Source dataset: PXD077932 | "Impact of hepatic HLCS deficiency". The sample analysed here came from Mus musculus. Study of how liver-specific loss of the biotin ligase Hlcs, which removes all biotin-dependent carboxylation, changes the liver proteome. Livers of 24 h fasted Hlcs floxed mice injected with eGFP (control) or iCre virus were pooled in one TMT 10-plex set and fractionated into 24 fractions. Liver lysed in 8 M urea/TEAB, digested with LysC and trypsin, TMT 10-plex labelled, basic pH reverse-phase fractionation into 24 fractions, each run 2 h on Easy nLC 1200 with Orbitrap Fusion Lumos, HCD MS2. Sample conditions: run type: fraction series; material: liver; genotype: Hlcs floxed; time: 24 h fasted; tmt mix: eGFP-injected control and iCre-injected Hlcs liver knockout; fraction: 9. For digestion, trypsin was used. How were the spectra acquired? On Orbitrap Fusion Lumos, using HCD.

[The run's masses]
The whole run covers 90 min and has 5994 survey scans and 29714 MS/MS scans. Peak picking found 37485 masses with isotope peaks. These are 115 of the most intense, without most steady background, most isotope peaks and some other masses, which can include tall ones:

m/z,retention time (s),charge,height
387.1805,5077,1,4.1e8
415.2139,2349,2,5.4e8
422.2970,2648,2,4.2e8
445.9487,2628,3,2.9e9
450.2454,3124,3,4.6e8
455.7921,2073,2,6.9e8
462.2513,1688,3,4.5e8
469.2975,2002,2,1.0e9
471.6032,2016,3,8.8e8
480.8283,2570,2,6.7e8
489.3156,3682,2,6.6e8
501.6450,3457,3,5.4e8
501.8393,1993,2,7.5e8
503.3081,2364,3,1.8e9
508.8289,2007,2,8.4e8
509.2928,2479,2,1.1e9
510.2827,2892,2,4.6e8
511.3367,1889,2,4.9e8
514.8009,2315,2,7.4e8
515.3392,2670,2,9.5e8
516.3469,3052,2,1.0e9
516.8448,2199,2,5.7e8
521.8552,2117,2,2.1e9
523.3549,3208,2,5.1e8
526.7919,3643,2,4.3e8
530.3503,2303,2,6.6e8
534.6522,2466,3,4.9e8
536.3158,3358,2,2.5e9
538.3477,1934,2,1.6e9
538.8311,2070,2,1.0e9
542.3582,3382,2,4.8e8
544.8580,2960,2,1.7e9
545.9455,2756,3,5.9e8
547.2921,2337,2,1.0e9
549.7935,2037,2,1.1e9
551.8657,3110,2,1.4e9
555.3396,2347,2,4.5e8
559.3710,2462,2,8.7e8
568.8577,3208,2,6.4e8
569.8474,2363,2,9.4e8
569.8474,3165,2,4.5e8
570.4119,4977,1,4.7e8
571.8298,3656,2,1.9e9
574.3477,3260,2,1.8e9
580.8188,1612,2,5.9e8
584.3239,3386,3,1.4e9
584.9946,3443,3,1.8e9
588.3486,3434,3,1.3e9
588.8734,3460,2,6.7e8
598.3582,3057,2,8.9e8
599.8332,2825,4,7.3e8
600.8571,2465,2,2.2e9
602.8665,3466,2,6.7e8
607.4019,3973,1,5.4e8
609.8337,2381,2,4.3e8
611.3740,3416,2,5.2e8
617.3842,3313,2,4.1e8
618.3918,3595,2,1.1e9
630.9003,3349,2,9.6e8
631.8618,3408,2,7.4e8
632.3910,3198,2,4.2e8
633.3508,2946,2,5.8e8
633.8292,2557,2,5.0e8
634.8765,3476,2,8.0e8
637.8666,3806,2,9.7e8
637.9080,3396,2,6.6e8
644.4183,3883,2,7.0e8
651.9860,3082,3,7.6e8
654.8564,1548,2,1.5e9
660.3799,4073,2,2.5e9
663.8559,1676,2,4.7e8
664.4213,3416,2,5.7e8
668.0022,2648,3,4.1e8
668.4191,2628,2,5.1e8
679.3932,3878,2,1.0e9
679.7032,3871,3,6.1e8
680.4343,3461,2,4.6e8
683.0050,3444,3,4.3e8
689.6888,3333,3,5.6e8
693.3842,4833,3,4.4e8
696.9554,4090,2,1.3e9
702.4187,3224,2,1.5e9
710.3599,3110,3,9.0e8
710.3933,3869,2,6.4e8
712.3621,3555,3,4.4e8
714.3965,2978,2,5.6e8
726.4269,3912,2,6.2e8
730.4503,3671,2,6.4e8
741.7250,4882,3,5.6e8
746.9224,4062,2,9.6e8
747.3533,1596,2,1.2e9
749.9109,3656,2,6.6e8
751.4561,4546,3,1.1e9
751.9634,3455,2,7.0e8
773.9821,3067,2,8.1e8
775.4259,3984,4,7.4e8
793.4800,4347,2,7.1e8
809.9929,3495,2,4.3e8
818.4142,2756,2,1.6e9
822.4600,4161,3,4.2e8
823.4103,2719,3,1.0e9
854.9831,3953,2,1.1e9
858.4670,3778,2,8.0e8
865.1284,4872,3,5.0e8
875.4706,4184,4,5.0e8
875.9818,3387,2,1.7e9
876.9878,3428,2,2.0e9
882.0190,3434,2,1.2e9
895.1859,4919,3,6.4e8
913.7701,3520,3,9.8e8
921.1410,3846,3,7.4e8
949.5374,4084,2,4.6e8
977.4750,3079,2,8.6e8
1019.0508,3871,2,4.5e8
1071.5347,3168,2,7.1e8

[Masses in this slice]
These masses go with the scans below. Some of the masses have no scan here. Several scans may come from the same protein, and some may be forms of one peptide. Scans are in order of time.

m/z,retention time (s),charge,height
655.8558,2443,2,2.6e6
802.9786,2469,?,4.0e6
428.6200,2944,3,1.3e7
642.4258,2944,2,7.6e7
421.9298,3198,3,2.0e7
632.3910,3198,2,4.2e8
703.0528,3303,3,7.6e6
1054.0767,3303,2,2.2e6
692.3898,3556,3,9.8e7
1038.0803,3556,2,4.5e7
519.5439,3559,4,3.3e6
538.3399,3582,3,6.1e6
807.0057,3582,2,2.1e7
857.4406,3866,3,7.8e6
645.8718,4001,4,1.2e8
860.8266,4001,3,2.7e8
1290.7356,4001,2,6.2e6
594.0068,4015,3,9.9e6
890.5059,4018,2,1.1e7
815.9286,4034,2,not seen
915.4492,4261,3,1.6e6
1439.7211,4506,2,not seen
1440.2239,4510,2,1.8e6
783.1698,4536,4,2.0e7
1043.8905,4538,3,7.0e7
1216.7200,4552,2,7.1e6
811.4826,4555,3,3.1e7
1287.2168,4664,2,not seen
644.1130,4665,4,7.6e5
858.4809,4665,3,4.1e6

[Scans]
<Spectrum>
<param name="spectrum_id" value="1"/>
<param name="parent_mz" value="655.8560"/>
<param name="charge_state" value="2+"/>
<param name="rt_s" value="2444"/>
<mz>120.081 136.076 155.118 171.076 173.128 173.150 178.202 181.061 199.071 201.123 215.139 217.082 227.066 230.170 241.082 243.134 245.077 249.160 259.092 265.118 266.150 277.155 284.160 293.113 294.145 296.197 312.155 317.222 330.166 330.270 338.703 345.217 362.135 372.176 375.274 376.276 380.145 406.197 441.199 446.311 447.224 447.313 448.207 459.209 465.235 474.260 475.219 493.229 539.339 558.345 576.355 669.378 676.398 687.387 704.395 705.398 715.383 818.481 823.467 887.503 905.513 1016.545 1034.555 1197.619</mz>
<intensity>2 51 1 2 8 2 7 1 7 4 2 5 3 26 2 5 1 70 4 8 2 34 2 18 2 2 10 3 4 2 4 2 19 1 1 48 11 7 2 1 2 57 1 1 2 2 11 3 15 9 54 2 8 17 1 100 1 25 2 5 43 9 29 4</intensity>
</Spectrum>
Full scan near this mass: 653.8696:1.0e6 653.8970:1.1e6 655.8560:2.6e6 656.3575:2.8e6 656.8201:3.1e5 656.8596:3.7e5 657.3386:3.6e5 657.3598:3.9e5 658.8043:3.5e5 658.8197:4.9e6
What each peak is: 136.08 is imm(Y) | 173.13 is internal SI-CO | 199.07 is internal ES-H2O | 201.12 is internal SI | 215.14 is internal IE-CO | 217.08 is internal ES | 230.17 is whole tag | 241.08 is internal EE-H2O | 243.13 is internal IE | 249.16 is a2 | 259.09 is internal EE | 265.12 is internal YE-CO | 277.16 is b2 | 293.11 is internal YE | 312.16 is internal ESI-H2O | 330.17 is internal ESI | 362.14 is internal YES-H2O | 372.18 is internal IEE | 376.28 is y1 | 380.15 is internal YES | 406.20 is b3 | 447.31 is y2 | 459.21 is internal ESIE | 465.24 is a4 | 475.22 is b4-H2O | 493.23 is b4 | 558.35 is y3-H2O | 576.36 is y3 | 687.39 is y4-H2O | 705.40 is y4 | 818.48 is y5 | 887.50 is y6-H2O | 905.51 is y6 | 1016.55 is y7-H2O | 1034.56 is y7 | 1197.62 is y8
ID: IYESIEEAK[TMT6plex] (secure, 99%)
From: Rho-associated protein kinase 2 (Rock2, P70336)

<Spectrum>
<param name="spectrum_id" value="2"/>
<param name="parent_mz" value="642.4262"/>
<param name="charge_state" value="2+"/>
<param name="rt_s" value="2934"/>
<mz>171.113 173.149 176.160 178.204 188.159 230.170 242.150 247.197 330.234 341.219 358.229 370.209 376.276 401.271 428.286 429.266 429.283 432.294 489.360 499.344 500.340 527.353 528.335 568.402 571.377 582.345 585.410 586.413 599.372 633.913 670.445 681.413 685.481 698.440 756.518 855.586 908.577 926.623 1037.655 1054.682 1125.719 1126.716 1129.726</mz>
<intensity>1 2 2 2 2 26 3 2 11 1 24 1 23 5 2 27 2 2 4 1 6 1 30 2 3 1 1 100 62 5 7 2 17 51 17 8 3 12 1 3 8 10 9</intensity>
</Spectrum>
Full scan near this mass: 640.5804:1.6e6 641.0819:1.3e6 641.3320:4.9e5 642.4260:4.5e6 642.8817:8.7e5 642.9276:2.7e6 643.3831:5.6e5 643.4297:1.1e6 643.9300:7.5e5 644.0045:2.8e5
What each peak is: 171.11 is internal AV | 230.17 is whole tag | 242.15 is internal AVA | 330.23 is a1 | 341.22 is internal AVAV | 358.23 is b1 | 376.28 is y1 | 401.27 is a2 | 429.27 is b2 | 489.36 is y2 | 500.34 is a3 | 528.34 is b3 | 568.40 is y3-H2O | 571.38 is a4 | 582.35 is b4-NH3 | 586.41 is y3 | 599.37 is b4 | 633.91 is parent-NH3^2 | 670.45 is a5 | 681.41 is b5-NH3 | 685.48 is y4 | 698.44 is b5 | 756.52 is y5 | 855.59 is y6 | 908.58 is b7 | 926.62 is y7
ID: [TMT6plex]-QAVAVPLK[TMT6plex] (secure, 99%)
From: Formimidoyltransferase-cyclodeaminase (Ftcd, Q91XD4)

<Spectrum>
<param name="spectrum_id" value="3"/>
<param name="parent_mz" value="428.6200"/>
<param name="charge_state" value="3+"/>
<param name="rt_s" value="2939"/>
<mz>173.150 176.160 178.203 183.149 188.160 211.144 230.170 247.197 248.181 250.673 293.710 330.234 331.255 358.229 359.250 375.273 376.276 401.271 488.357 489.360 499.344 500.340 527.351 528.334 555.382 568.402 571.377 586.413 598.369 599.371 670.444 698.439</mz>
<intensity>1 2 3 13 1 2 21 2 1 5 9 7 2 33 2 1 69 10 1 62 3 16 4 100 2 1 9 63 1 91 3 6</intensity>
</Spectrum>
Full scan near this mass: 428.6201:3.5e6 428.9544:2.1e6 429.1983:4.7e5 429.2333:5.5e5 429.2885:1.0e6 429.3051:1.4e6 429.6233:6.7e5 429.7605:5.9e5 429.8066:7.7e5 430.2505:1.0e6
Same neutral mass as scan 2, at another charge and at about the same time. The peaks in common include that scan's b1, b3, b4, b5, y1, y2 and y3.
What each peak is: 183.15 is internal PL-CO | 211.14 is internal PL | 230.17 is whole tag | 293.71 is y3^2 | 330.23 is a1 | 358.23 is b1 | 359.25 is y1-NH3 | 376.28 is y1 | 401.27 is a2 | 489.36 is y2 | 500.34 is a3 | 528.33 is b3 | 568.40 is y3-H2O | 571.38 is a4 | 586.41 is y3 | 599.37 is b4 | 670.44 is a5 | 698.44 is b5
ID: [TMT6plex]-QAVAVPLK[TMT6plex] (secure, 99%)
From: Formimidoyltransferase-cyclodeaminase (Ftcd, Q91XD4)

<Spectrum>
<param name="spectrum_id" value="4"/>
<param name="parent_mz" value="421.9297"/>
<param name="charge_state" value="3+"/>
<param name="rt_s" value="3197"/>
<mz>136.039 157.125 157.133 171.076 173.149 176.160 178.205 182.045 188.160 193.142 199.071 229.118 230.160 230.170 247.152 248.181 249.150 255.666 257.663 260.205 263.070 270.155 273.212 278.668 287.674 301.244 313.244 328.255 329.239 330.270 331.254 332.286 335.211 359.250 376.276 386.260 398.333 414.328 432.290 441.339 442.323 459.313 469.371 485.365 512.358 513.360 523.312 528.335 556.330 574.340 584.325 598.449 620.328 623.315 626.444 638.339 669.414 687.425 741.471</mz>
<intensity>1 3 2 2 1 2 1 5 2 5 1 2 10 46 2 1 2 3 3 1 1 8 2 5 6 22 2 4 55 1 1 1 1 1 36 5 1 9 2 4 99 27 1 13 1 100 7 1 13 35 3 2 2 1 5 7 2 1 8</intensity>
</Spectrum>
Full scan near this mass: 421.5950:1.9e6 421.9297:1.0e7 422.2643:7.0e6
What each peak is: 229.12 is internal ID | 230.17 is whole tag | 263.07 is internal DM[Oxidation] | 301.24 is a1 | 329.24 is b1 | 359.25 is y1-NH3 | 376.28 is y1 | 414.33 is a2 | 442.32 is b2 | 459.31 is y2-CH4SO | 485.37 is a3 | 513.36 is b3 | 523.31 is y2 | 574.34 is y3-CH4SO | 598.45 is a4 | 620.33 is y3-H2O | 626.44 is b4 | 638.34 is y3 | 687.43 is y4-CH4SO | 741.47 is b5
ID: [TMT6plex]-VLAIDM[Oxidation]K[TMT6plex] (secure, 99%)
From: Bifunctional epoxide hydrolase 2 (Ephx2, P34914)

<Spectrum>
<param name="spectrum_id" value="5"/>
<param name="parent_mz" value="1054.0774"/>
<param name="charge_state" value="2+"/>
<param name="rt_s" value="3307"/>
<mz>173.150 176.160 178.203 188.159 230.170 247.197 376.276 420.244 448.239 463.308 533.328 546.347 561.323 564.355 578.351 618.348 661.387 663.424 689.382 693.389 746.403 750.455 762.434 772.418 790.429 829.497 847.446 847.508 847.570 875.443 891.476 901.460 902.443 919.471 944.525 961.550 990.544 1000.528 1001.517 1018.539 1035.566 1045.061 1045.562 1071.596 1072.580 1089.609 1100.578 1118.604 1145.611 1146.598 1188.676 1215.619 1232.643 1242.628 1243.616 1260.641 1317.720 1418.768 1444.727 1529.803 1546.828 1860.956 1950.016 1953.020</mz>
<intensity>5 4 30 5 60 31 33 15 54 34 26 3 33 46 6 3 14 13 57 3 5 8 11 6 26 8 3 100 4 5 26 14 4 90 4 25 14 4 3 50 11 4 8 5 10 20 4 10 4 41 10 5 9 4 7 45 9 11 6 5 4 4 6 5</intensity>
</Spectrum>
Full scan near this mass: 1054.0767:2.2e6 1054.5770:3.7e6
What each peak is: 230.17 is whole tag | 376.28 is y1 | 420.24 is a1 | 448.24 is b1 | 463.31 is y2 | 533.33 is a2 | 546.35 is y3-H2O | 561.32 is b2 | 564.36 is y3 | 661.39 is a3 | 663.42 is y4 | 689.38 is b3 | 750.46 is y5 | 762.43 is a4 | 772.42 is b4-H2O | 790.43 is b4 | 829.50 is y6-H2O | 847.51 is y6 | 891.48 is a5 | 901.46 is b5-H2O | 902.44 is b5-NH3 | 919.47 is b5 | 944.53 is y7-NH3 | 961.55 is y7 | 990.54 is a6 | 1000.53 is b6-H2O | 1001.52 is b6-NH3 | 1018.54 is b6 | 1045.06 is parent-H2O^2 | 1045.56 is parent-NH3^2 | 1071.60 is y8-H2O | 1072.58 is y8-NH3 | 1089.61 is y8 | 1118.60 is a7 | 1146.60 is b7 | 1188.68 is y9 | 1232.64 is a8 | 1242.63 is b8-H2O | 1243.62 is b8-NH3 | 1260.64 is b8 | 1317.72 is y10 | 1418.77 is y11 | 1444.73 is b10 | 1529.80 is y12-NH3 | 1546.83 is y12
ID: [TMT6plex]-W[Dioxidation]LQTEVQNPSVTSK[TMT6plex] (probable, 90%)
From: Bifunctional epoxide hydrolase 2 (Ephx2, P34914)

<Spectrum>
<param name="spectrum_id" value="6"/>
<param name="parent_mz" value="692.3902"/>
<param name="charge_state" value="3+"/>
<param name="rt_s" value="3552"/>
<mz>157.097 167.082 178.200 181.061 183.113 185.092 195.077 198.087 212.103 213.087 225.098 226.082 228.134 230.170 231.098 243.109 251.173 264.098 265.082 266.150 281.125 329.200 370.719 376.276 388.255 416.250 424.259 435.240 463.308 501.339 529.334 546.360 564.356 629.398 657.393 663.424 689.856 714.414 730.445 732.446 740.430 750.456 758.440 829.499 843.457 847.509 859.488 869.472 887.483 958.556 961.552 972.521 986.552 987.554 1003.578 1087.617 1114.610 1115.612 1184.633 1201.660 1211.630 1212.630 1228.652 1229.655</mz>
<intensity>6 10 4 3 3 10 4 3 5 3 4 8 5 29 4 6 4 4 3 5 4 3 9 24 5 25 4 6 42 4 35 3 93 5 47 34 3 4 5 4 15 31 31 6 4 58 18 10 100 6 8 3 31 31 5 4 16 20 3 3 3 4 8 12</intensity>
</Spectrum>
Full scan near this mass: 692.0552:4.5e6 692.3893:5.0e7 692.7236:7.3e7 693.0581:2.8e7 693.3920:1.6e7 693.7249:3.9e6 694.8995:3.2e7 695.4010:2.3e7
Relative to scan 5, the neutral mass is about 31.99 Da lighter. Recurring here: scan 5's y1, y2, y3, y4, y5, y6 and y7. Moved by the same mass: that scan's b1 to 416.25, b2 to 529.33, b3 to 657.39, b4 to 758.44, b5 to 887.48.
What each peak is: 157.10 is internal PS-CO | 167.08 is internal PS-H2O | 185.09 is internal PS | 212.10 is internal NP | 213.09 is internal TE-H2O | 228.13 is internal VQ | 230.17 is whole tag | 231.10 is internal TE | 243.11 is internal QN | 376.28 is y1 | 388.26 is a1 | 416.25 is b1 | 424.26 is y6^2 | 463.31 is y2 | 501.34 is a2 | 529.33 is b2 | 564.36 is y3 | 629.40 is a3 | 657.39 is b3 | 663.42 is y4 | 730.45 is a4 | 732.45 is y5-H2O | 740.43 is b4-H2O | 750.46 is y5 | 758.44 is b4 | 829.50 is y6-H2O | 847.51 is y6 | 859.49 is a5 | 869.47 is b5-H2O | 887.48 is b5 | 958.56 is a6 | 961.55 is y7 | 986.55 is b6 | 987.55 is b6 isotope | 1114.61 is b7 | 1115.61 is b7 isotope | 1211.63 is b8-NH3 | 1212.63 is b8-NH3 isotope | 1228.65 is b8 | 1229.66 is b8 isotope
ID: [TMT6plex]-WLQTEVQNPSVTSK[TMT6plex] (secure, 99%)
From: Bifunctional epoxide hydrolase 2 (Ephx2, P34914)

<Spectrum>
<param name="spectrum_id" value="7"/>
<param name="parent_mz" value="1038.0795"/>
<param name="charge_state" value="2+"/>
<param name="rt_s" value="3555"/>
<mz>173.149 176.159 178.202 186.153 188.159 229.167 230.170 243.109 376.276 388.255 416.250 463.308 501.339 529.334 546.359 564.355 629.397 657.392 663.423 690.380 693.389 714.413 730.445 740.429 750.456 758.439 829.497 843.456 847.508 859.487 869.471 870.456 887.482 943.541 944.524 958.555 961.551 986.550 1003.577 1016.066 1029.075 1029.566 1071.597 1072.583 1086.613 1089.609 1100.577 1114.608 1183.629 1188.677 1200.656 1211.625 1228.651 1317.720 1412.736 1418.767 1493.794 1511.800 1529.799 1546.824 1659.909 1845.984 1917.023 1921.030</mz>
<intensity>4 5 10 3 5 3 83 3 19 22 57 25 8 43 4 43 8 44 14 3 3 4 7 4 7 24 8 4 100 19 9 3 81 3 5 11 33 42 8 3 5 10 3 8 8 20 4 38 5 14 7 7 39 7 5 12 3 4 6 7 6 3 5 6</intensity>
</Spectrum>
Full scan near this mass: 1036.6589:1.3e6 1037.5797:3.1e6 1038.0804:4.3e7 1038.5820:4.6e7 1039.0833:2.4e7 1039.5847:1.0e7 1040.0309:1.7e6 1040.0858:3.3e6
The same neutral mass as scan 6, in a different charge state and at about the same time. Shared peaks include that scan's b8, y1, y2, y3, y4, y5, y6 and y7.
What each peak is: 230.17 is whole tag | 243.11 is internal QN | 376.28 is y1 | 388.26 is a1 | 416.25 is b1 | 463.31 is y2 | 501.34 is a2 | 529.33 is b2 | 564.36 is y3 | 629.40 is a3 | 657.39 is b3 | 663.42 is y4 | 730.45 is a4 | 740.43 is b4-H2O | 750.46 is y5 | 758.44 is b4 | 829.50 is y6-H2O | 847.51 is y6 | 859.49 is a5 | 869.47 is b5-H2O | 870.46 is b5-NH3 | 887.48 is b5 | 943.54 is y7-H2O | 944.52 is y7-NH3 | 958.56 is a6 | 961.55 is y7 | 986.55 is b6 | 1029.08 is parent-H2O^2 | 1029.57 is parent-NH3^2 | 1071.60 is y8-H2O | 1072.58 is y8-NH3 | 1086.61 is a7 | 1089.61 is y8 | 1114.61 is b7 | 1188.68 is y9 | 1200.66 is a8 | 1211.63 is b8-NH3 | 1228.65 is b8 | 1317.72 is y10 | 1412.74 is b10 | 1418.77 is y11 | 1493.79 is b11-H2O | 1511.80 is b11 | 1529.80 is y12-NH3 | 1546.82 is y12 | 1659.91 is y13
ID: [TMT6plex]-WLQTEVQNPSVTSK[TMT6plex] (secure, 99%)
From: Bifunctional epoxide hydrolase 2 (Ephx2, P34914)

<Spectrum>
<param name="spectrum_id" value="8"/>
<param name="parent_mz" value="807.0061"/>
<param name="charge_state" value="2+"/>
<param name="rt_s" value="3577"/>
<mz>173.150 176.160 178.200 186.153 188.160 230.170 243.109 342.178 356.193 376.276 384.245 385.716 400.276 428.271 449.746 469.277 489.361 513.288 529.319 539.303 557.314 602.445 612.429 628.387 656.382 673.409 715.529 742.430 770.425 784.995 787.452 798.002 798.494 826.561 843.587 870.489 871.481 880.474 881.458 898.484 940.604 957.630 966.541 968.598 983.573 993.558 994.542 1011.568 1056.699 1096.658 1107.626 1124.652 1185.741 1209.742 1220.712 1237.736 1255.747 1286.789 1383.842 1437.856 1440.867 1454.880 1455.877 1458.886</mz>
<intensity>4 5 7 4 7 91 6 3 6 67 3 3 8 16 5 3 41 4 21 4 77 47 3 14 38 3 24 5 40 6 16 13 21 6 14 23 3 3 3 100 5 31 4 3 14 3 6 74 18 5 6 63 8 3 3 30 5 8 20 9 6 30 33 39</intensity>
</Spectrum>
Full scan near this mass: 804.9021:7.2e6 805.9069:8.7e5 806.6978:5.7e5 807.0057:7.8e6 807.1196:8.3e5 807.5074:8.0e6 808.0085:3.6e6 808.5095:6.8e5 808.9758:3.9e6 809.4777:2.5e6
What each peak is: 230.17 is whole tag | 243.11 is internal NQ | 342.18 is internal VNQ | 356.19 is internal NQI | 376.28 is y1 | 400.28 is a2 | 428.27 is b2 | 469.28 is internal NQIL | 489.36 is y2 | 529.32 is a3 | 539.30 is b3-H2O | 557.31 is b3 | 602.45 is y3 | 628.39 is a4 | 656.38 is b4 | 715.53 is y4 | 742.43 is a5 | 770.43 is b5 | 798.00 is parent-H2O^2 | 798.49 is parent-NH3^2 | 826.56 is y5-NH3 | 843.59 is y5 | 870.49 is a6 | 880.47 is b6-H2O | 881.46 is b6-NH3 | 898.48 is b6 | 940.60 is y6-NH3 | 957.63 is y6 | 983.57 is a7 | 993.56 is b7-H2O | 994.54 is b7-NH3 | 1011.57 is b7 | 1056.70 is y7 | 1096.66 is a8 | 1107.63 is b8-NH3 | 1124.65 is b8 | 1185.74 is y8 | 1209.74 is a9 | 1220.71 is b9-NH3 | 1237.74 is b9 | 1286.79 is y9
ID: [TMT6plex]-PTEVNQILIK[TMT6plex] (secure, 99%)
From: Bifunctional epoxide hydrolase 2 (Ephx2, P34914)

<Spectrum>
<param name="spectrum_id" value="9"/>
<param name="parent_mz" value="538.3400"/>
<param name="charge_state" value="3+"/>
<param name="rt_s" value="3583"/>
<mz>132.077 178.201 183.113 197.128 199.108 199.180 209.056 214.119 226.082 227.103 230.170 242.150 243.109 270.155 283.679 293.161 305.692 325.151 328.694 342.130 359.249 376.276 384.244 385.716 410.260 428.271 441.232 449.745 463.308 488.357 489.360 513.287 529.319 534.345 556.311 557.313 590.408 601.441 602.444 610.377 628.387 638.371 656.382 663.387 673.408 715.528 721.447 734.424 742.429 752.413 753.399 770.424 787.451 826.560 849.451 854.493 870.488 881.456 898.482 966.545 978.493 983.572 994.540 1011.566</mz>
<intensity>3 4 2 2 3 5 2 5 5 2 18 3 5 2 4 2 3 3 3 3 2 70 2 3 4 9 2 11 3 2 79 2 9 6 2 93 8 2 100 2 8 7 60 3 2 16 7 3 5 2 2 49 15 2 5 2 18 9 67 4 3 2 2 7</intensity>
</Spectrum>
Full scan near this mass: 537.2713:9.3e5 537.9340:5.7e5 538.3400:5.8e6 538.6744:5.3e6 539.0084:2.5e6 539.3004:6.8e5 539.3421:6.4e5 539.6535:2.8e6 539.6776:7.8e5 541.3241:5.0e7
The same neutral mass as scan 8, in a different charge state and at about the same time. Recurring here: scan 8's b4, b5, b6, b7, y1, y2, y3 and y4.
What each peak is: 214.12 is internal VN | 230.17 is whole tag | 242.15 is internal QI | 243.11 is internal NQ | 359.25 is y1-NH3 | 376.28 is y1 | 410.26 is b2-H2O | 428.27 is b2 | 489.36 is y2 | 529.32 is a3 | 557.31 is b3 | 602.44 is y3 | 628.39 is a4 | 638.37 is b4-H2O | 656.38 is b4 | 715.53 is y4 | 742.43 is a5 | 752.41 is b5-H2O | 753.40 is b5-NH3 | 770.42 is b5 | 826.56 is y5-NH3 | 870.49 is a6 | 881.46 is b6-NH3 | 898.48 is b6 | 983.57 is a7 | 994.54 is b7-NH3 | 1011.57 is b7
ID: [TMT6plex]-PTEVNQILIK[TMT6plex] (secure, 99%)
From: Bifunctional epoxide hydrolase 2 (Ephx2, P34914)

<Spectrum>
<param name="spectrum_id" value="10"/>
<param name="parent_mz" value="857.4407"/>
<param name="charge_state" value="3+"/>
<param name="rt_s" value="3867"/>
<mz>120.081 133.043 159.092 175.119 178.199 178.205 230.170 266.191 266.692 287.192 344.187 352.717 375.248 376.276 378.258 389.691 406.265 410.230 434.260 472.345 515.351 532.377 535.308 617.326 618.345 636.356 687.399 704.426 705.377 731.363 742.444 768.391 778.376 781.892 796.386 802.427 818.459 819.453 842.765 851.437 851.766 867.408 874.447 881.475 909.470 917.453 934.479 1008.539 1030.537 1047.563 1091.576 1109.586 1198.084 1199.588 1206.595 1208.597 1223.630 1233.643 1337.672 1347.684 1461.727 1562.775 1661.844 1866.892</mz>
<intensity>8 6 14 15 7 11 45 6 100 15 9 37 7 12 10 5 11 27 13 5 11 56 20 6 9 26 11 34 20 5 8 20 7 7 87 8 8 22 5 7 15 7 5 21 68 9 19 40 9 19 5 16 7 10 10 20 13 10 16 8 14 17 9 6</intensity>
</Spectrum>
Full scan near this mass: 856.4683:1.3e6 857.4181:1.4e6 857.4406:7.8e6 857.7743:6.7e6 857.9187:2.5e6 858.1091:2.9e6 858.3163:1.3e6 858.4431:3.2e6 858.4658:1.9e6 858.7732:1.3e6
What each peak is: 120.08 is imm(F) | 133.04 is imm(C(cam)) | 159.09 is imm(W) | 175.12 is y1 | 230.17 is whole tag | 266.69 is y2^2 | 287.19 is b1 | 352.72 is y4^2 | 406.27 is a2 | 410.23 is y5^2 | 434.26 is b2 | 515.35 is y2-NH3 | 532.38 is y2 | 535.31 is b3 | 617.33 is y8^2 | 618.35 is b4-H2O | 636.36 is b4 | 687.40 is y4-NH3 | 704.43 is y4 | 731.36 is y10^2 | 768.39 is a5 | 778.38 is b5-H2O | 781.89 is y11^2 | 796.39 is b5 | 802.43 is y5-NH3 | 819.45 is y5 | 851.44 is parent-H2O^3 | 851.77 is parent-NH3^3 | 881.48 is a6 | 909.47 is b6 | 917.45 is y6-NH3 | 934.48 is y6 | 1008.54 is b7 | 1030.54 is y7-NH3 | 1047.56 is y7 | 1091.58 is b8-H2O | 1109.59 is b8 | 1206.60 is b9-NH3 | 1223.63 is b9 | 1233.64 is y8 | 1337.67 is b10 | 1347.68 is y9 | 1461.73 is y10 | 1562.78 is y11 | 1661.84 is y12 | 1866.89 is b14
ID: [TMT6plex]-GFTTC[Carbamidomethyl]IVTNNWLDDGDK[TMT6plex]R (secure, 99%)
From: Bifunctional epoxide hydrolase 2 (Ephx2, P34914)

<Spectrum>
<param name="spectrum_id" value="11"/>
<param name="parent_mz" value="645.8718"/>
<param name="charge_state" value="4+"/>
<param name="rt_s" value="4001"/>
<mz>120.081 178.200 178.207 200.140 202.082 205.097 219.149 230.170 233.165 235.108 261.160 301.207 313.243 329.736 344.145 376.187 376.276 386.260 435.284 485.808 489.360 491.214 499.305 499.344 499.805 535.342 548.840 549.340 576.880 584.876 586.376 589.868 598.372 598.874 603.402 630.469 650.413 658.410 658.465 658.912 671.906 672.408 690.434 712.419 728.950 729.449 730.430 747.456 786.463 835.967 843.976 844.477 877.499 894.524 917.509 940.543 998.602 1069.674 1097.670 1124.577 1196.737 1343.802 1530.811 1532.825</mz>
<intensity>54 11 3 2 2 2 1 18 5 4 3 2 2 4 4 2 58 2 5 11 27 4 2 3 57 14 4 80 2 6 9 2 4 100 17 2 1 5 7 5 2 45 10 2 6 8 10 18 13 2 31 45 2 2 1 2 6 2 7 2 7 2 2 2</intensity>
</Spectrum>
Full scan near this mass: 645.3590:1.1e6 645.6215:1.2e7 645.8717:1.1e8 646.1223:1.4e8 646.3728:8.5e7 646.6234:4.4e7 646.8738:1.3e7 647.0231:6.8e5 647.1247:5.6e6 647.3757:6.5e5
What each peak is: 120.08 is imm(F) | 202.08 is internal SN | 205.10 is internal FG | 230.17 is whole tag | 233.17 is internal FL-CO | 261.16 is internal FL | 301.21 is b1 | 329.74 is b2^2 | 344.15 is internal LDD | 376.19 is internal FLD | 376.28 is y1 | 435.28 is b4^2 | 489.36 is y2 | 491.21 is internal FLDD | 499.81 is b5^2 | 549.34 is b6^2 | 586.38 is y3-NH3 | 589.87 is b7-H2O^2 | 598.87 is b7^2 | 603.40 is y3 | 630.47 is a2 | 658.47 is b2 | 672.41 is b8^2 | 690.43 is y4 | 728.95 is b9^2 | 729.45 is y5-H2O | 730.43 is y5-NH3 | 747.46 is y5 | 786.46 is b10^2 | 843.98 is b11^2 | 844.48 is b11^2 isotope | 877.50 is y6-NH3 | 894.52 is y6 | 917.51 is b12^2 | 998.60 is b5 | 1069.67 is a6 | 1097.67 is b6 | 1124.58 is y8 | 1196.74 is b7 | 1343.80 is b8
ID: [TMT6plex]-AK[TMT6plex]PNEVVFLDDFGSNLK[TMT6plex] (secure, 99%)
From: Bifunctional epoxide hydrolase 2 (Ephx2, P34914)

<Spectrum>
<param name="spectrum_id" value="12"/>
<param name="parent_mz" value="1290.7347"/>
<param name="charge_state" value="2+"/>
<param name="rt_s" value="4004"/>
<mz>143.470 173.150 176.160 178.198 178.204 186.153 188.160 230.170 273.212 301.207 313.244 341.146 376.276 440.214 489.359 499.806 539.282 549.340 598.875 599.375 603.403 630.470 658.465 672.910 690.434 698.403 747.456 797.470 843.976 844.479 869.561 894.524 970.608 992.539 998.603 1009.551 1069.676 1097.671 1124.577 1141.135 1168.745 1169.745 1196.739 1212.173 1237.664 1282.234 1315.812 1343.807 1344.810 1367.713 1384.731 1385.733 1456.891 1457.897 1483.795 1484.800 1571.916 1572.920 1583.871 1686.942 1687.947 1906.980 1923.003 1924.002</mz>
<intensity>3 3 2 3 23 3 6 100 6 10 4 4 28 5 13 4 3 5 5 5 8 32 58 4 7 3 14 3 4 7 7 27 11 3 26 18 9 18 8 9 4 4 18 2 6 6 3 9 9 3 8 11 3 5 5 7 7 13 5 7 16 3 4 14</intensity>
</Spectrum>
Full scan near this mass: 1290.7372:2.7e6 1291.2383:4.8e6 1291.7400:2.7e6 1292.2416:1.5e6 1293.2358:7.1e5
The same neutral mass as scan 11, at another charge and at about the same time. Recurring here: scan 11's b11^2, y1, y2, y3, y4, y5, y6 and y8.
What each peak is: 230.17 is whole tag | 273.21 is a1 | 301.21 is b1 | 341.15 is internal PNE | 376.28 is y1 | 440.21 is internal PNEV | 489.36 is y2 | 539.28 is internal PNEVV | 603.40 is y3 | 630.47 is a2 | 658.47 is b2 | 690.43 is y4 | 698.40 is internal K[TMT6plex]PNE | 747.46 is y5 | 843.98 is b11^2 | 844.48 is b11^2 isotope | 869.56 is b4 | 894.52 is y6 | 970.61 is a5 | 998.60 is b5 | 1009.55 is y7 | 1069.68 is a6 | 1097.67 is b6 | 1124.58 is y8 | 1168.75 is a7 | 1169.75 is a7 isotope | 1196.74 is b7 | 1237.66 is y9 | 1315.81 is a8 | 1343.81 is b8 | 1344.81 is b8 isotope | 1367.71 is y10-NH3 | 1384.73 is y10 | 1385.73 is y10 isotope | 1456.89 is b9 | 1483.80 is y11 | 1484.80 is y11 isotope | 1571.92 is b10 | 1686.94 is b11 | 1923.00 is y15
ID: [TMT6plex]-AK[TMT6plex]PNEVVFLDDFGSNLK[TMT6plex] (secure, 99%)
From: Bifunctional epoxide hydrolase 2 (Ephx2, P34914)

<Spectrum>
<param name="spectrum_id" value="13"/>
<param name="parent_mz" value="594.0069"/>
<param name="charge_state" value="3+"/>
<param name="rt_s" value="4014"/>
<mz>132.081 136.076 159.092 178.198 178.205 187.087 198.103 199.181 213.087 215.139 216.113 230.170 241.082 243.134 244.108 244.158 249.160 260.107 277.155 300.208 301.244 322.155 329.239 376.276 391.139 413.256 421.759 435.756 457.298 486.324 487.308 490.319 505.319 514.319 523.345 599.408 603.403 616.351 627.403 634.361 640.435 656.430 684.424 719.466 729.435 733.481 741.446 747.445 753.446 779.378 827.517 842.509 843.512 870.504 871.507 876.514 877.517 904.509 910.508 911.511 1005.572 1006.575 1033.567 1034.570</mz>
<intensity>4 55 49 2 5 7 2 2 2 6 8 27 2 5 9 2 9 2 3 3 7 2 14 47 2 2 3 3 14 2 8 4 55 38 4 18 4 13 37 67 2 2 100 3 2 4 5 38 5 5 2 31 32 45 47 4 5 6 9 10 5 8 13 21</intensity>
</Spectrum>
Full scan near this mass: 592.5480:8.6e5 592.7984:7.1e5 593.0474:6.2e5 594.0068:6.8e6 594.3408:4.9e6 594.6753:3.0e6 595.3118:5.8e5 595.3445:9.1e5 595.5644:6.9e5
What each peak is: 136.08 is imm(Y) | 159.09 is imm(W) | 215.14 is internal LE-CO | 216.11 is internal GW-CO | 230.17 is whole tag | 243.13 is internal LE | 244.11 is internal GW | 244.16 is y2-H2O^2 | 249.16 is internal YL-CO | 277.16 is internal YL | 301.24 is a1 | 329.24 is b1 | 376.28 is y1 | 457.30 is b2 | 486.32 is a3 | 487.31 is y2-H2O | 505.32 is y2 | 514.32 is b3 | 599.41 is a4 | 616.35 is y3-H2O | 627.40 is b4 | 634.36 is y3 | 656.43 is a5 | 684.42 is b5 | 729.44 is y4-H2O | 747.45 is y4 | 842.51 is a6 | 843.51 is a6 isotope | 870.50 is b6 | 871.51 is b6 isotope | 910.51 is y5 | 911.51 is y5 isotope | 1005.57 is a7 | 1033.57 is b7
ID: [TMT6plex]-VQGIGWYLEEK[TMT6plex] (secure, 99%)
From: Formimidoyltransferase-cyclodeaminase (Ftcd, Q91XD4)

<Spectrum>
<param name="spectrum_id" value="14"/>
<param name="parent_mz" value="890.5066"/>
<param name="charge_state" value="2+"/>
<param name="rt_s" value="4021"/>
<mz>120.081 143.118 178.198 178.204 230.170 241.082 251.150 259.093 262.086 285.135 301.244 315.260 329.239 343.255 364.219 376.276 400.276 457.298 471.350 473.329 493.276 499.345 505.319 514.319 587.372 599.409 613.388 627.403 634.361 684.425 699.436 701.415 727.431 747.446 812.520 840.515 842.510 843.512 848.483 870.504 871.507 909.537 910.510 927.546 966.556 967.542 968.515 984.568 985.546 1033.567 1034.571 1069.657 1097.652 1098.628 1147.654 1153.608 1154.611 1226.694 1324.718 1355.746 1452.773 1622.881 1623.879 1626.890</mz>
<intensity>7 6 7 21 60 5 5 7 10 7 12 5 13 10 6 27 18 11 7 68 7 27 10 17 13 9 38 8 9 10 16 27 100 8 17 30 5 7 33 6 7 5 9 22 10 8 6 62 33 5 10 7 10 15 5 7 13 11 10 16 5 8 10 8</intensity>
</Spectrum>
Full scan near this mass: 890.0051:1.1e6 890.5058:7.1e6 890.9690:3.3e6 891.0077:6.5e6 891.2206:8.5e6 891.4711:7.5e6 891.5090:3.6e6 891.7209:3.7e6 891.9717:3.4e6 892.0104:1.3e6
Same neutral mass as scan 13, in a different charge state and at about the same time. Shared peaks include scan 13's b5, b6, b7, y1, y2, y3, y4 and y5.
What each peak is: 230.17 is whole tag | 301.24 is a1 | 329.24 is b1 | 376.28 is y1 | 457.30 is b2 | 505.32 is y2 | 514.32 is b3 | 599.41 is a4 | 627.40 is b4 | 634.36 is y3 | 684.43 is b5 | 747.45 is y4 | 842.51 is a6 | 870.50 is b6 | 910.51 is y5 | 1033.57 is b7 | 1153.61 is y7
ID: [TMT6plex]-VQGIGWYLEEK[TMT6plex] (probable, 90%)
From: Formimidoyltransferase-cyclodeaminase (Ftcd, Q91XD4)

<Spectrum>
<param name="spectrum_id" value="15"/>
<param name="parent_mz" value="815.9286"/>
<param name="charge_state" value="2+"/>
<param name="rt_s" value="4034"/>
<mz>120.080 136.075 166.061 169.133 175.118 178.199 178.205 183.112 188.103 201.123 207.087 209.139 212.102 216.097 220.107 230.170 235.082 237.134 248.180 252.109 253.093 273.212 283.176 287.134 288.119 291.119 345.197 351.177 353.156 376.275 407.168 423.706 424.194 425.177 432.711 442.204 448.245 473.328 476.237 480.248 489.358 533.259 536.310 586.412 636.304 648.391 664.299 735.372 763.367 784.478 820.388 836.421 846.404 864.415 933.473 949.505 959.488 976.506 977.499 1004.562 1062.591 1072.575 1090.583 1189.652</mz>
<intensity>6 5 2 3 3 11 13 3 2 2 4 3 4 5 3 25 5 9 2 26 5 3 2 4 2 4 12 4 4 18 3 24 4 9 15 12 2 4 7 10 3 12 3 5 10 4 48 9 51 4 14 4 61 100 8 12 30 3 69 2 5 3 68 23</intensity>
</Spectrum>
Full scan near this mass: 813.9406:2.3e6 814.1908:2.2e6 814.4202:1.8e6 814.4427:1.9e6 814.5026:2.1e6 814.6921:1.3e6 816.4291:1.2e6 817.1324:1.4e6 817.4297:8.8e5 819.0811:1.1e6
What each peak is: 183.11 is internal VT-H2O | 188.10 is internal NT-CO | 201.12 is internal VT | 209.14 is internal VH-CO | 216.10 is internal NT | 230.17 is whole tag | 237.13 is internal VH | 252.11 is internal HN | 287.13 is y3-H2O | 288.12 is y3-NH3 | 345.20 is b1 | 351.18 is internal VHN | 353.16 is internal HNT | 424.19 is y4-H2O | 425.18 is y4-NH3 | 442.20 is y4 | 448.25 is a2 | 476.24 is b2 | 533.26 is b3 | 636.30 is a4 | 664.30 is b4 | 735.37 is a5 | 763.37 is b5 | 836.42 is a6 | 846.40 is b6-H2O | 864.42 is b6 | 949.51 is a7 | 959.49 is b7-H2O | 977.50 is b7 | 1062.59 is a8 | 1072.58 is b8-H2O | 1090.58 is b8 | 1189.65 is b9
ID: [TMT6plex]-DMGMVTILVHNTA (secure, 99%)
From: Bifunctional epoxide hydrolase 2 (Ephx2, P34914)

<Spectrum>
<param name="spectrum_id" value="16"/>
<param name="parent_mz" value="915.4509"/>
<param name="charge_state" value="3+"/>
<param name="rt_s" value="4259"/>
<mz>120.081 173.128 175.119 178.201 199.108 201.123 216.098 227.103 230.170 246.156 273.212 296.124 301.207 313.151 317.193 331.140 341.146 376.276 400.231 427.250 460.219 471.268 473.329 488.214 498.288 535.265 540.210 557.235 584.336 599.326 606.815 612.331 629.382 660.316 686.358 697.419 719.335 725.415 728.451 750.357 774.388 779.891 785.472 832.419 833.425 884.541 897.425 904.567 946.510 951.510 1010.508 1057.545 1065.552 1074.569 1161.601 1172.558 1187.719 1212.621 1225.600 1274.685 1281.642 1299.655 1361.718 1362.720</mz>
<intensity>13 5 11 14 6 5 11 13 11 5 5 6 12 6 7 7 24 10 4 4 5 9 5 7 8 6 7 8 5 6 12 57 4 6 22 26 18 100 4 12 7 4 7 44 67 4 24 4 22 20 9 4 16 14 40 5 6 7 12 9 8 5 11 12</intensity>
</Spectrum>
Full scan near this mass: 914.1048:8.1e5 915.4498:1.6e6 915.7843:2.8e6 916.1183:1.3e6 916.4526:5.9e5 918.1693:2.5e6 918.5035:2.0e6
What each peak is: nothing assigned
ID: unidentified

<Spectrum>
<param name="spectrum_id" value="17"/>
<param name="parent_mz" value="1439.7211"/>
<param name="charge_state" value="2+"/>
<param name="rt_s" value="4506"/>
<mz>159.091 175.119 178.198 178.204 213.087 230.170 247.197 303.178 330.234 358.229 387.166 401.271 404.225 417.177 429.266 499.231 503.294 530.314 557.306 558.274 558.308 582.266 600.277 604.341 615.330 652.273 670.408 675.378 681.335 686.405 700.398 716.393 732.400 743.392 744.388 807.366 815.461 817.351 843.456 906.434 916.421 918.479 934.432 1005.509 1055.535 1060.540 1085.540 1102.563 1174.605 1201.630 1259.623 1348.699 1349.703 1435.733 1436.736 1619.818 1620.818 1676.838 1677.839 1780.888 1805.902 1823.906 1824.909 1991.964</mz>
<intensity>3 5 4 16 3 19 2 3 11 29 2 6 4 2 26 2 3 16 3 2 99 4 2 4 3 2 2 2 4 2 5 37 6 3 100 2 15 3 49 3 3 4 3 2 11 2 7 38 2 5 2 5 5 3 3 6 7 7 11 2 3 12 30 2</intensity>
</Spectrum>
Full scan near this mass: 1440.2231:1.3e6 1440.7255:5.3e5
What each peak is: 159.09 is imm(W) | 175.12 is y1 | 213.09 is internal PD | 230.17 is whole tag | 303.18 is y3 | 330.23 is a1 | 358.23 is b1 | 387.17 is internal AEW | 401.27 is a2 | 404.23 is y4 | 417.18 is internal PDFG | 429.27 is b2 | 499.23 is internal PSWGA | 503.29 is y5 | 530.31 is a3 | 558.31 is b3 | 600.28 is internal PSWGAT | 604.34 is y6 | 675.38 is y7 | 716.39 is a4 | 732.40 is y8 | 744.39 is b4 | 815.46 is a5 | 843.46 is b5 | 918.48 is y9 | 1005.51 is y10 | 1055.54 is b7 | 1085.54 is y11-NH3 | 1102.56 is y11 | 1201.63 is y12 | 1259.62 is b9 | 1348.70 is y13 | 1349.70 is y13 isotope | 1435.73 is y14 | 1436.74 is y14 isotope | 1619.82 is y16 | 1620.82 is y16 isotope | 1676.84 is y17 | 1677.84 is y17 isotope | 1805.90 is y18-H2O | 1823.91 is y18
ID: [TMT6plex]-QAEWVPDFGPSSFVPSWGATVTGAR (secure, 99%)
From: Formimidoyltransferase-cyclodeaminase (Ftcd, Q91XD4)

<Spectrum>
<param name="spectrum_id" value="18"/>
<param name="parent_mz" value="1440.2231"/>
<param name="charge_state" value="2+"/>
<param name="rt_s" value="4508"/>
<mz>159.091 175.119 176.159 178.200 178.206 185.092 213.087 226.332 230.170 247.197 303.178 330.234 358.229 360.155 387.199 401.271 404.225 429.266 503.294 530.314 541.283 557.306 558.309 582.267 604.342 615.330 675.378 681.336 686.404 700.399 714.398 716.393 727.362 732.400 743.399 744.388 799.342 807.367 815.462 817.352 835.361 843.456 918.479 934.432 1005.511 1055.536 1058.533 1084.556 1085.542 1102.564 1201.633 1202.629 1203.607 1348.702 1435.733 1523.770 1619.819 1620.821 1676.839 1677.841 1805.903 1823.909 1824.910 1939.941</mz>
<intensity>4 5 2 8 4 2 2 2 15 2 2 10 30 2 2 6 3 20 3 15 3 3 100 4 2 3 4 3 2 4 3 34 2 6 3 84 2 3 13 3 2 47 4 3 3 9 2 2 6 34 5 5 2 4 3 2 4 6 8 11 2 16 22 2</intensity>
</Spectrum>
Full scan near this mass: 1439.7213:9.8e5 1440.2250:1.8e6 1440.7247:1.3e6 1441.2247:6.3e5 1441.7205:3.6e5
What each peak is: 159.09 is imm(W) | 175.12 is y1 | 185.09 is internal PS | 213.09 is internal PD | 230.17 is whole tag | 303.18 is y3 | 330.23 is a1 | 358.23 is b1 | 360.16 is internal PDF | 387.20 is y4-NH3 | 401.27 is a2 | 404.23 is y4 | 429.27 is b2 | 503.29 is y5 | 530.31 is a3 | 541.28 is b3-NH3 | 558.31 is b3 | 604.34 is y6 | 675.38 is y7 | 716.39 is a4 | 727.36 is b4-NH3 | 732.40 is y8 | 744.39 is b4 | 815.46 is a5 | 843.46 is b5 | 918.48 is y9 | 1005.51 is y10 | 1055.54 is b7 | 1084.56 is y11-H2O | 1085.54 is y11-NH3 | 1102.56 is y11 | 1201.63 is y12 | 1202.63 is y12 isotope | 1348.70 is y13 | 1435.73 is y14 | 1619.82 is y16 | 1620.82 is y16 isotope | 1676.84 is y17 | 1677.84 is y17 isotope | 1805.90 is y18-H2O | 1823.91 is y18 | 1824.91 is y18 isotope
ID: [TMT6plex]-QAEWVPDFGPSSFVPSWGATVTGAR picked at isotope +1 (secure, 99%)
From: Formimidoyltransferase-cyclodeaminase (Ftcd, Q91XD4)

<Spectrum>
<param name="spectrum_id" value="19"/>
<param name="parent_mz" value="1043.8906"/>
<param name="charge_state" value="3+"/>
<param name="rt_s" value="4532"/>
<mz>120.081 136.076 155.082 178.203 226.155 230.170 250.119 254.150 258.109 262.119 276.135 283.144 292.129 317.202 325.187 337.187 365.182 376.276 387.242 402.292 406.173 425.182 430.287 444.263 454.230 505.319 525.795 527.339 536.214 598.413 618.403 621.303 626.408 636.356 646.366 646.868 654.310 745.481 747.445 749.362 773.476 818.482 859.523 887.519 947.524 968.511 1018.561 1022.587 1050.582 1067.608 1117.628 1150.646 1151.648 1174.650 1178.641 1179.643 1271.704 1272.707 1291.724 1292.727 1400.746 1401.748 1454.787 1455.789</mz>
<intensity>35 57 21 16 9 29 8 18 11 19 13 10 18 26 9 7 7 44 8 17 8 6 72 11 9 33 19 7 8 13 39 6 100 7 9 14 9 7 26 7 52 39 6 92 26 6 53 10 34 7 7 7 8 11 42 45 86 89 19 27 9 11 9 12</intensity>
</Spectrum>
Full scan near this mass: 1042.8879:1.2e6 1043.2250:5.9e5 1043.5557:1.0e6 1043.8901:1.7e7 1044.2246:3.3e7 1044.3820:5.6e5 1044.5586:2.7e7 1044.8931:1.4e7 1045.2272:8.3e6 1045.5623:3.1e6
What each peak is: 120.08 is imm(F) | 136.08 is imm(Y) | 155.08 is internal PG | 230.17 is whole tag | 254.15 is internal PGV | 258.11 is internal QE | 262.12 is internal FN | 276.14 is internal FQ | 292.13 is internal YQ | 317.20 is b1 | 325.19 is internal PGVA | 376.28 is y1 | 402.29 is a2 | 406.17 is internal NYQ | 425.18 is internal FNY | 430.29 is b2 | 454.23 is internal PGVAE | 505.32 is y2 | 527.34 is b3 | 598.41 is a4 | 618.40 is y3 | 621.30 is internal PVFNY | 626.41 is b4 | 636.36 is y10^2 | 745.48 is a5 | 747.45 is y4 | 749.36 is internal PVFNYQ | 773.48 is b5 | 818.48 is y5 | 859.52 is a6 | 887.52 is b6 | 947.52 is y6 | 1018.56 is y7 | 1022.59 is a7 | 1050.58 is b7 | 1117.63 is y8 | 1150.65 is a8 | 1151.65 is a8 isotope | 1174.65 is y9 | 1178.64 is b8 | 1179.64 is b8 isotope | 1271.70 is y10 | 1272.71 is y10 isotope | 1291.72 is b9 | 1292.73 is b9 isotope | 1400.75 is y11 | 1401.75 is y11 isotope | 1454.79 is b10 | 1455.79 is b10 isotope
ID: [TMT6plex]-SIPVFNYQLYFQEPGVAEAELEK[TMT6plex] (secure, 99%)
From: Bifunctional epoxide hydrolase 2 (Ephx2, P34914)

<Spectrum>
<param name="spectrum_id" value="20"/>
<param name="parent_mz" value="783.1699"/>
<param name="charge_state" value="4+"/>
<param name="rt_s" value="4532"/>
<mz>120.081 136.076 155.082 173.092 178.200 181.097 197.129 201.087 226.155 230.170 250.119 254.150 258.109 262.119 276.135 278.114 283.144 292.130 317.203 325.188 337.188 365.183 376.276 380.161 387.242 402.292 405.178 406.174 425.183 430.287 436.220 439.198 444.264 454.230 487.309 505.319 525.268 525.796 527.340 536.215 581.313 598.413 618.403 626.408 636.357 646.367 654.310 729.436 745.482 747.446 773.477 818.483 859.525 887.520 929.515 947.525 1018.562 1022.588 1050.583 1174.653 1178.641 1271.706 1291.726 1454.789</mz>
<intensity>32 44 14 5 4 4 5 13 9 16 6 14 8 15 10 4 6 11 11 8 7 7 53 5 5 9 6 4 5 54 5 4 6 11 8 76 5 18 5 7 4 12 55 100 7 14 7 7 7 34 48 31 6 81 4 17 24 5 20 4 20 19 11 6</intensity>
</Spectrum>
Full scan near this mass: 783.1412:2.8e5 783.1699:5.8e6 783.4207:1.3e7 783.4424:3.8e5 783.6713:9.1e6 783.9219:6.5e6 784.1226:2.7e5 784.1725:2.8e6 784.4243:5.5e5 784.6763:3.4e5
Same neutral mass as scan 19, at another charge and at about the same time. Recurring here: scan 19's y3, y4, y5, y6, y7, y9, y10 and y10^2.
What each peak is: 120.08 is imm(F) | 136.08 is imm(Y) | 155.08 is internal PG | 173.09 is internal AE-CO | 197.13 is internal PV | 201.09 is internal AE | 230.17 is whole tag | 250.12 is internal NY-CO | 254.15 is internal PGV | 258.11 is internal QE | 262.12 is internal FN | 276.14 is internal FQ | 278.11 is internal NY | 292.13 is internal YQ | 317.20 is b1 | 325.19 is internal PGVA | 376.28 is y1 | 402.29 is a2 | 405.18 is internal FQE | 406.17 is internal NYQ | 425.18 is internal FNY | 430.29 is b2 | 439.20 is internal YFQ | 454.23 is internal PGVAE | 487.31 is y2-H2O | 505.32 is y2 | 525.27 is internal PGVAEA | 527.34 is b3 | 598.41 is a4 | 618.40 is y3 | 626.41 is b4 | 636.36 is y10^2 | 729.44 is y4-H2O | 745.48 is a5 | 747.45 is y4 | 773.48 is b5 | 818.48 is y5 | 859.53 is a6 | 887.52 is b6 | 929.52 is y6-H2O | 947.53 is y6 | 1018.56 is y7 | 1022.59 is a7 | 1050.58 is b7 | 1174.65 is y9 | 1178.64 is b8 | 1271.71 is y10 | 1291.73 is b9 | 1454.79 is b10
ID: [TMT6plex]-SIPVFNYQLYFQEPGVAEAELEK[TMT6plex] (secure, 99%)
From: Bifunctional epoxide hydrolase 2 (Ephx2, P34914)

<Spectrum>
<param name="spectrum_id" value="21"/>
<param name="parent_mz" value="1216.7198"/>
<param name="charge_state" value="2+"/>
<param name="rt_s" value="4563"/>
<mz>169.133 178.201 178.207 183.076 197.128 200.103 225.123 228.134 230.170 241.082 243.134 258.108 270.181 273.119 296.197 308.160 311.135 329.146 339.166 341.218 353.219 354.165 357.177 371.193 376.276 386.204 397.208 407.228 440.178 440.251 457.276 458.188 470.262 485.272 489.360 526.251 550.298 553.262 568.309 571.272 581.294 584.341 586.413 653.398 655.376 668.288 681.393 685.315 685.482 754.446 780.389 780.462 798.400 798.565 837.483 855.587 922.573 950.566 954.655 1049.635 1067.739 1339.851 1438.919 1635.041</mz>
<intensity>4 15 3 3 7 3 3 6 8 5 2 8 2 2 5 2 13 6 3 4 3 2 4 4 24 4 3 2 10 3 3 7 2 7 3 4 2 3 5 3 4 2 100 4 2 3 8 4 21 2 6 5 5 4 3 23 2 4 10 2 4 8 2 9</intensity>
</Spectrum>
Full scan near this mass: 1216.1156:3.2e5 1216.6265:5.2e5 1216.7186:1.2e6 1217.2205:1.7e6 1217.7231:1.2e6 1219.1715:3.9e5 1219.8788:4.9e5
What each peak is: 169.13 is internal PV-CO | 183.08 is b2-H2O | 197.13 is internal PV | 200.10 is internal AQ | 225.12 is internal EL-H2O | 228.13 is internal LN | 230.17 is whole tag | 243.13 is internal EL | 258.11 is internal QE | 270.18 is internal LVG | 273.12 is internal GSQ | 296.20 is internal PVV | 311.14 is b3-H2O | 329.15 is b3 | 339.17 is internal ELN-H2O | 341.22 is internal LNL | 353.22 is internal PVVG | 357.18 is internal ELN | 371.19 is internal QEL | 376.28 is y1 | 386.20 is internal GSQL | 440.18 is b4-H2O | 440.25 is internal PVVGS | 458.19 is b4 | 470.26 is internal ELNL | 489.36 is y2 | 553.26 is b5-H2O | 568.31 is internal PVVGSQ | 571.27 is b5 | 586.41 is y3 | 668.29 is b6-NH3 | 685.32 is b6 | 685.48 is y4 | 780.39 is b7-H2O | 798.40 is b7 | 798.57 is y5 | 855.59 is y6 | 954.66 is y7 | 1067.74 is y8 | 1339.85 is y11 | 1438.92 is y12 | 1635.04 is y14
ID: EAQELNLPVVGSQLVGLVPLK[TMT6plex] (secure, 99%)
From: Formimidoyltransferase-cyclodeaminase (Ftcd, Q91XD4)

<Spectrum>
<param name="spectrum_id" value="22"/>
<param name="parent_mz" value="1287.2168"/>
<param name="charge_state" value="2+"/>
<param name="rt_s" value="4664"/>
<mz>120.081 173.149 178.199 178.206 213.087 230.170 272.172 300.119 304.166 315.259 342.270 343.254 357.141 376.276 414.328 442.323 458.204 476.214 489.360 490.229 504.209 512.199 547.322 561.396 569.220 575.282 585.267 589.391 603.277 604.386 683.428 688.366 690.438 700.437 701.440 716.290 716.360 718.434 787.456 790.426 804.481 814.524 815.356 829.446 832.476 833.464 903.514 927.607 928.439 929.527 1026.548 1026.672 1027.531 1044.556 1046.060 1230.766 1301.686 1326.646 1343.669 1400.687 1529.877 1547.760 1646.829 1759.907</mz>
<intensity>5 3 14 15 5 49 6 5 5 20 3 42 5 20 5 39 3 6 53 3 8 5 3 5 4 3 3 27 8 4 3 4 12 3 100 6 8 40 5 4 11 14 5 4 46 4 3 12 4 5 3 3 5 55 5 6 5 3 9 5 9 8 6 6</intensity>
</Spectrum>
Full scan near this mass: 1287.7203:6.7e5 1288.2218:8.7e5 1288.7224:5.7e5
What each peak is: 120.08 is imm(F) | 213.09 is internal PD | 230.17 is whole tag | 300.12 is internal DPS | 304.17 is internal GFV | 315.26 is a1 | 343.25 is b1 | 357.14 is internal PSDG | 376.28 is y1 | 414.33 is a2 | 442.32 is b2 | 489.36 is y2 | 490.23 is internal VFEN | 504.21 is internal PSDGF | 512.20 is internal PDPSD | 561.40 is a3 | 569.22 is internal PDPSDG | 589.39 is b3 | 603.28 is internal PSDGFV | 604.39 is y3 | 683.43 is y4-H2O | 690.44 is a4 | 701.44 is y4 | 718.43 is b4 | 804.48 is a5 | 814.52 is y5 | 832.48 is b5 | 927.61 is y6 | 929.53 is b6 | 1026.55 is b7-H2O | 1026.67 is y7 | 1027.53 is b7-NH3 | 1044.56 is b7 | 1230.77 is y9 | 1326.65 is b10-NH3 | 1343.67 is b10 | 1400.69 is b11 | 1529.88 is y12 | 1547.76 is b12 | 1646.83 is b13 | 1759.91 is b14
ID: [TMT6plex]-IVFENPDPSDGFVLIPDLK[TMT6plex] (secure, 99%)
From: m7GpppX diphosphatase (Dcps, Q9DAR7)

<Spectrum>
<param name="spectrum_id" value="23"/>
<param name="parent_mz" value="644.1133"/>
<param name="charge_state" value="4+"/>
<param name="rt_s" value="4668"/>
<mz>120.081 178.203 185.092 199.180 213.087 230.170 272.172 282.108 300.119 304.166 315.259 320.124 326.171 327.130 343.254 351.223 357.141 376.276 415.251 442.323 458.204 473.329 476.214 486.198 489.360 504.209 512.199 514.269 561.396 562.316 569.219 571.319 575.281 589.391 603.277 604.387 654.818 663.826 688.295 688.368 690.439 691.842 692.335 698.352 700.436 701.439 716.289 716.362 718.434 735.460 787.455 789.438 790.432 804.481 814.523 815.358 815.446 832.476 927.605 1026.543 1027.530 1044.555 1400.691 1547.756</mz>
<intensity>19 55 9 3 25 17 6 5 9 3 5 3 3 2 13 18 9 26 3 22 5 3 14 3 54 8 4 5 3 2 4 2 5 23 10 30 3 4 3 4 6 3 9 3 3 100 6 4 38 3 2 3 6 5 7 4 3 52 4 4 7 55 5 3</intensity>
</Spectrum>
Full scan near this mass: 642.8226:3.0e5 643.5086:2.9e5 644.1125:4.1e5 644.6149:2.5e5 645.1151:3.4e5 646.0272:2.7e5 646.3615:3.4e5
Same neutral mass as scan 22, at another charge and at about the same time. The peaks in common include scan 22's b11, b12, y1, y2, y3, y4, y5 and y6.
What each peak is: 120.08 is imm(F) | 185.09 is internal PS | 213.09 is internal PD | 230.17 is whole tag | 282.11 is internal DPS-H2O | 300.12 is internal DPS | 304.17 is internal GFV | 315.26 is a1 | 320.12 is internal DGF | 326.17 is internal IPD | 327.13 is internal NPD | 343.25 is b1 | 351.22 is y4^2 | 357.14 is internal PSDG | 376.28 is y1 | 442.32 is b2 | 489.36 is y2 | 504.21 is internal PSDGF | 512.20 is internal PDPSD | 561.40 is a3 | 569.22 is internal PDPSDG | 589.39 is b3 | 603.28 is internal PSDGFV | 604.39 is y3 | 690.44 is a4 | 701.44 is y4 | 718.43 is b4 | 804.48 is a5 | 814.52 is y5 | 815.45 is b5-NH3 | 832.48 is b5 | 927.61 is y6 | 1026.54 is b7-H2O | 1027.53 is b7-NH3 | 1044.56 is b7 | 1400.69 is b11 | 1547.76 is b12
ID: [TMT6plex]-IVFENPDPSDGFVLIPDLK[TMT6plex] (secure, 99%)
From: m7GpppX diphosphatase (Dcps, Q9DAR7)

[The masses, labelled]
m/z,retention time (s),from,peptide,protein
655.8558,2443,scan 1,IYESIEEAK[TMT6plex],Rock2
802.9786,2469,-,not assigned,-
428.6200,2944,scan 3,[TMT6plex]-QAVAVPLK[TMT6plex],Ftcd
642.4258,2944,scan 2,[TMT6plex]-QAVAVPLK[TMT6plex],Ftcd
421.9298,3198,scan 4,[TMT6plex]-VLAIDM[Oxidation]K[TMT6plex],Ephx2
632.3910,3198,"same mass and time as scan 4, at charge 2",[TMT6plex]-VLAIDM[Oxidation]K[TMT6plex],Ephx2
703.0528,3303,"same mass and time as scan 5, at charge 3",[TMT6plex]-W[Dioxidation]LQTEVQNPSVTSK[TMT6plex],Ephx2
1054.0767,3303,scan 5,[TMT6plex]-W[Dioxidation]LQTEVQNPSVTSK[TMT6plex],Ephx2
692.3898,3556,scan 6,[TMT6plex]-WLQTEVQNPSVTSK[TMT6plex],Ephx2
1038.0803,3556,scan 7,[TMT6plex]-WLQTEVQNPSVTSK[TMT6plex],Ephx2
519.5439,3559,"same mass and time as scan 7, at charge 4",[TMT6plex]-WLQTEVQNPSVTSK[TMT6plex],Ephx2
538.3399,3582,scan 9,[TMT6plex]-PTEVNQILIK[TMT6plex],Ephx2
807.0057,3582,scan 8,[TMT6plex]-PTEVNQILIK[TMT6plex],Ephx2
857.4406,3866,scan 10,[TMT6plex]-GFTTC[Carbamidomethyl]IVTNNWLDDGDK[TMT6plex]R,Ephx2
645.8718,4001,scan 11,[TMT6plex]-AK[TMT6plex]PNEVVFLDDFGSNLK[TMT6plex],Ephx2
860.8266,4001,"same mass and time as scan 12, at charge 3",[TMT6plex]-AK[TMT6plex]PNEVVFLDDFGSNLK[TMT6plex],Ephx2
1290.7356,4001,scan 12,[TMT6plex]-AK[TMT6plex]PNEVVFLDDFGSNLK[TMT6plex],Ephx2
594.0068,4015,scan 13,[TMT6plex]-VQGIGWYLEEK[TMT6plex],Ftcd
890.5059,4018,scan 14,[TMT6plex]-VQGIGWYLEEK[TMT6plex],Ftcd
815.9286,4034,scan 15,[TMT6plex]-DMGMVTILVHNTA,Ephx2
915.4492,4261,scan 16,not assigned,-
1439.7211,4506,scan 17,[TMT6plex]-QAEWVPDFGPSSFVPSWGATVTGAR,Ftcd
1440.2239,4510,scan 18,[TMT6plex]-QAEWVPDFGPSSFVPSWGATVTGAR picked at isotope +1,Ftcd
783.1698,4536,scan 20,[TMT6plex]-SIPVFNYQLYFQEPGVAEAELEK[TMT6plex],Ephx2
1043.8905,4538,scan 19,[TMT6plex]-SIPVFNYQLYFQEPGVAEAELEK[TMT6plex],Ephx2
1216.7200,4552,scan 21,EAQELNLPVVGSQLVGLVPLK[TMT6plex],Ftcd
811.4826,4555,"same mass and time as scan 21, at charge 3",EAQELNLPVVGSQLVGLVPLK[TMT6plex],Ftcd
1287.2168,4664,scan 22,[TMT6plex]-IVFENPDPSDGFVLIPDLK[TMT6plex],Dcps
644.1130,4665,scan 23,[TMT6plex]-IVFENPDPSDGFVLIPDLK[TMT6plex],Dcps
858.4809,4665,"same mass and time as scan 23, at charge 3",[TMT6plex]-IVFENPDPSDGFVLIPDLK[TMT6plex],Dcps

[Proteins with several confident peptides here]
- Scans 2, 3, 13, 14, 17, 18 and 21: 4 peptides of Formimidoyltransferase-cyclodeaminase (Ftcd, Q91XD4). These scans cover residues 155-179, 219-229, 256-276 and 446-453 of its 541 residues.
- Scans 4, 5, 6, 7, 8, 9, 10, 11, 12, 15, 19 and 20: 7 peptides of Bifunctional epoxide hydrolase 2 (Ephx2, P34914). These scans cover residues 116-133, 175-191, 195-207, 286-292, 375-397 and 530-553 of its 554 residues.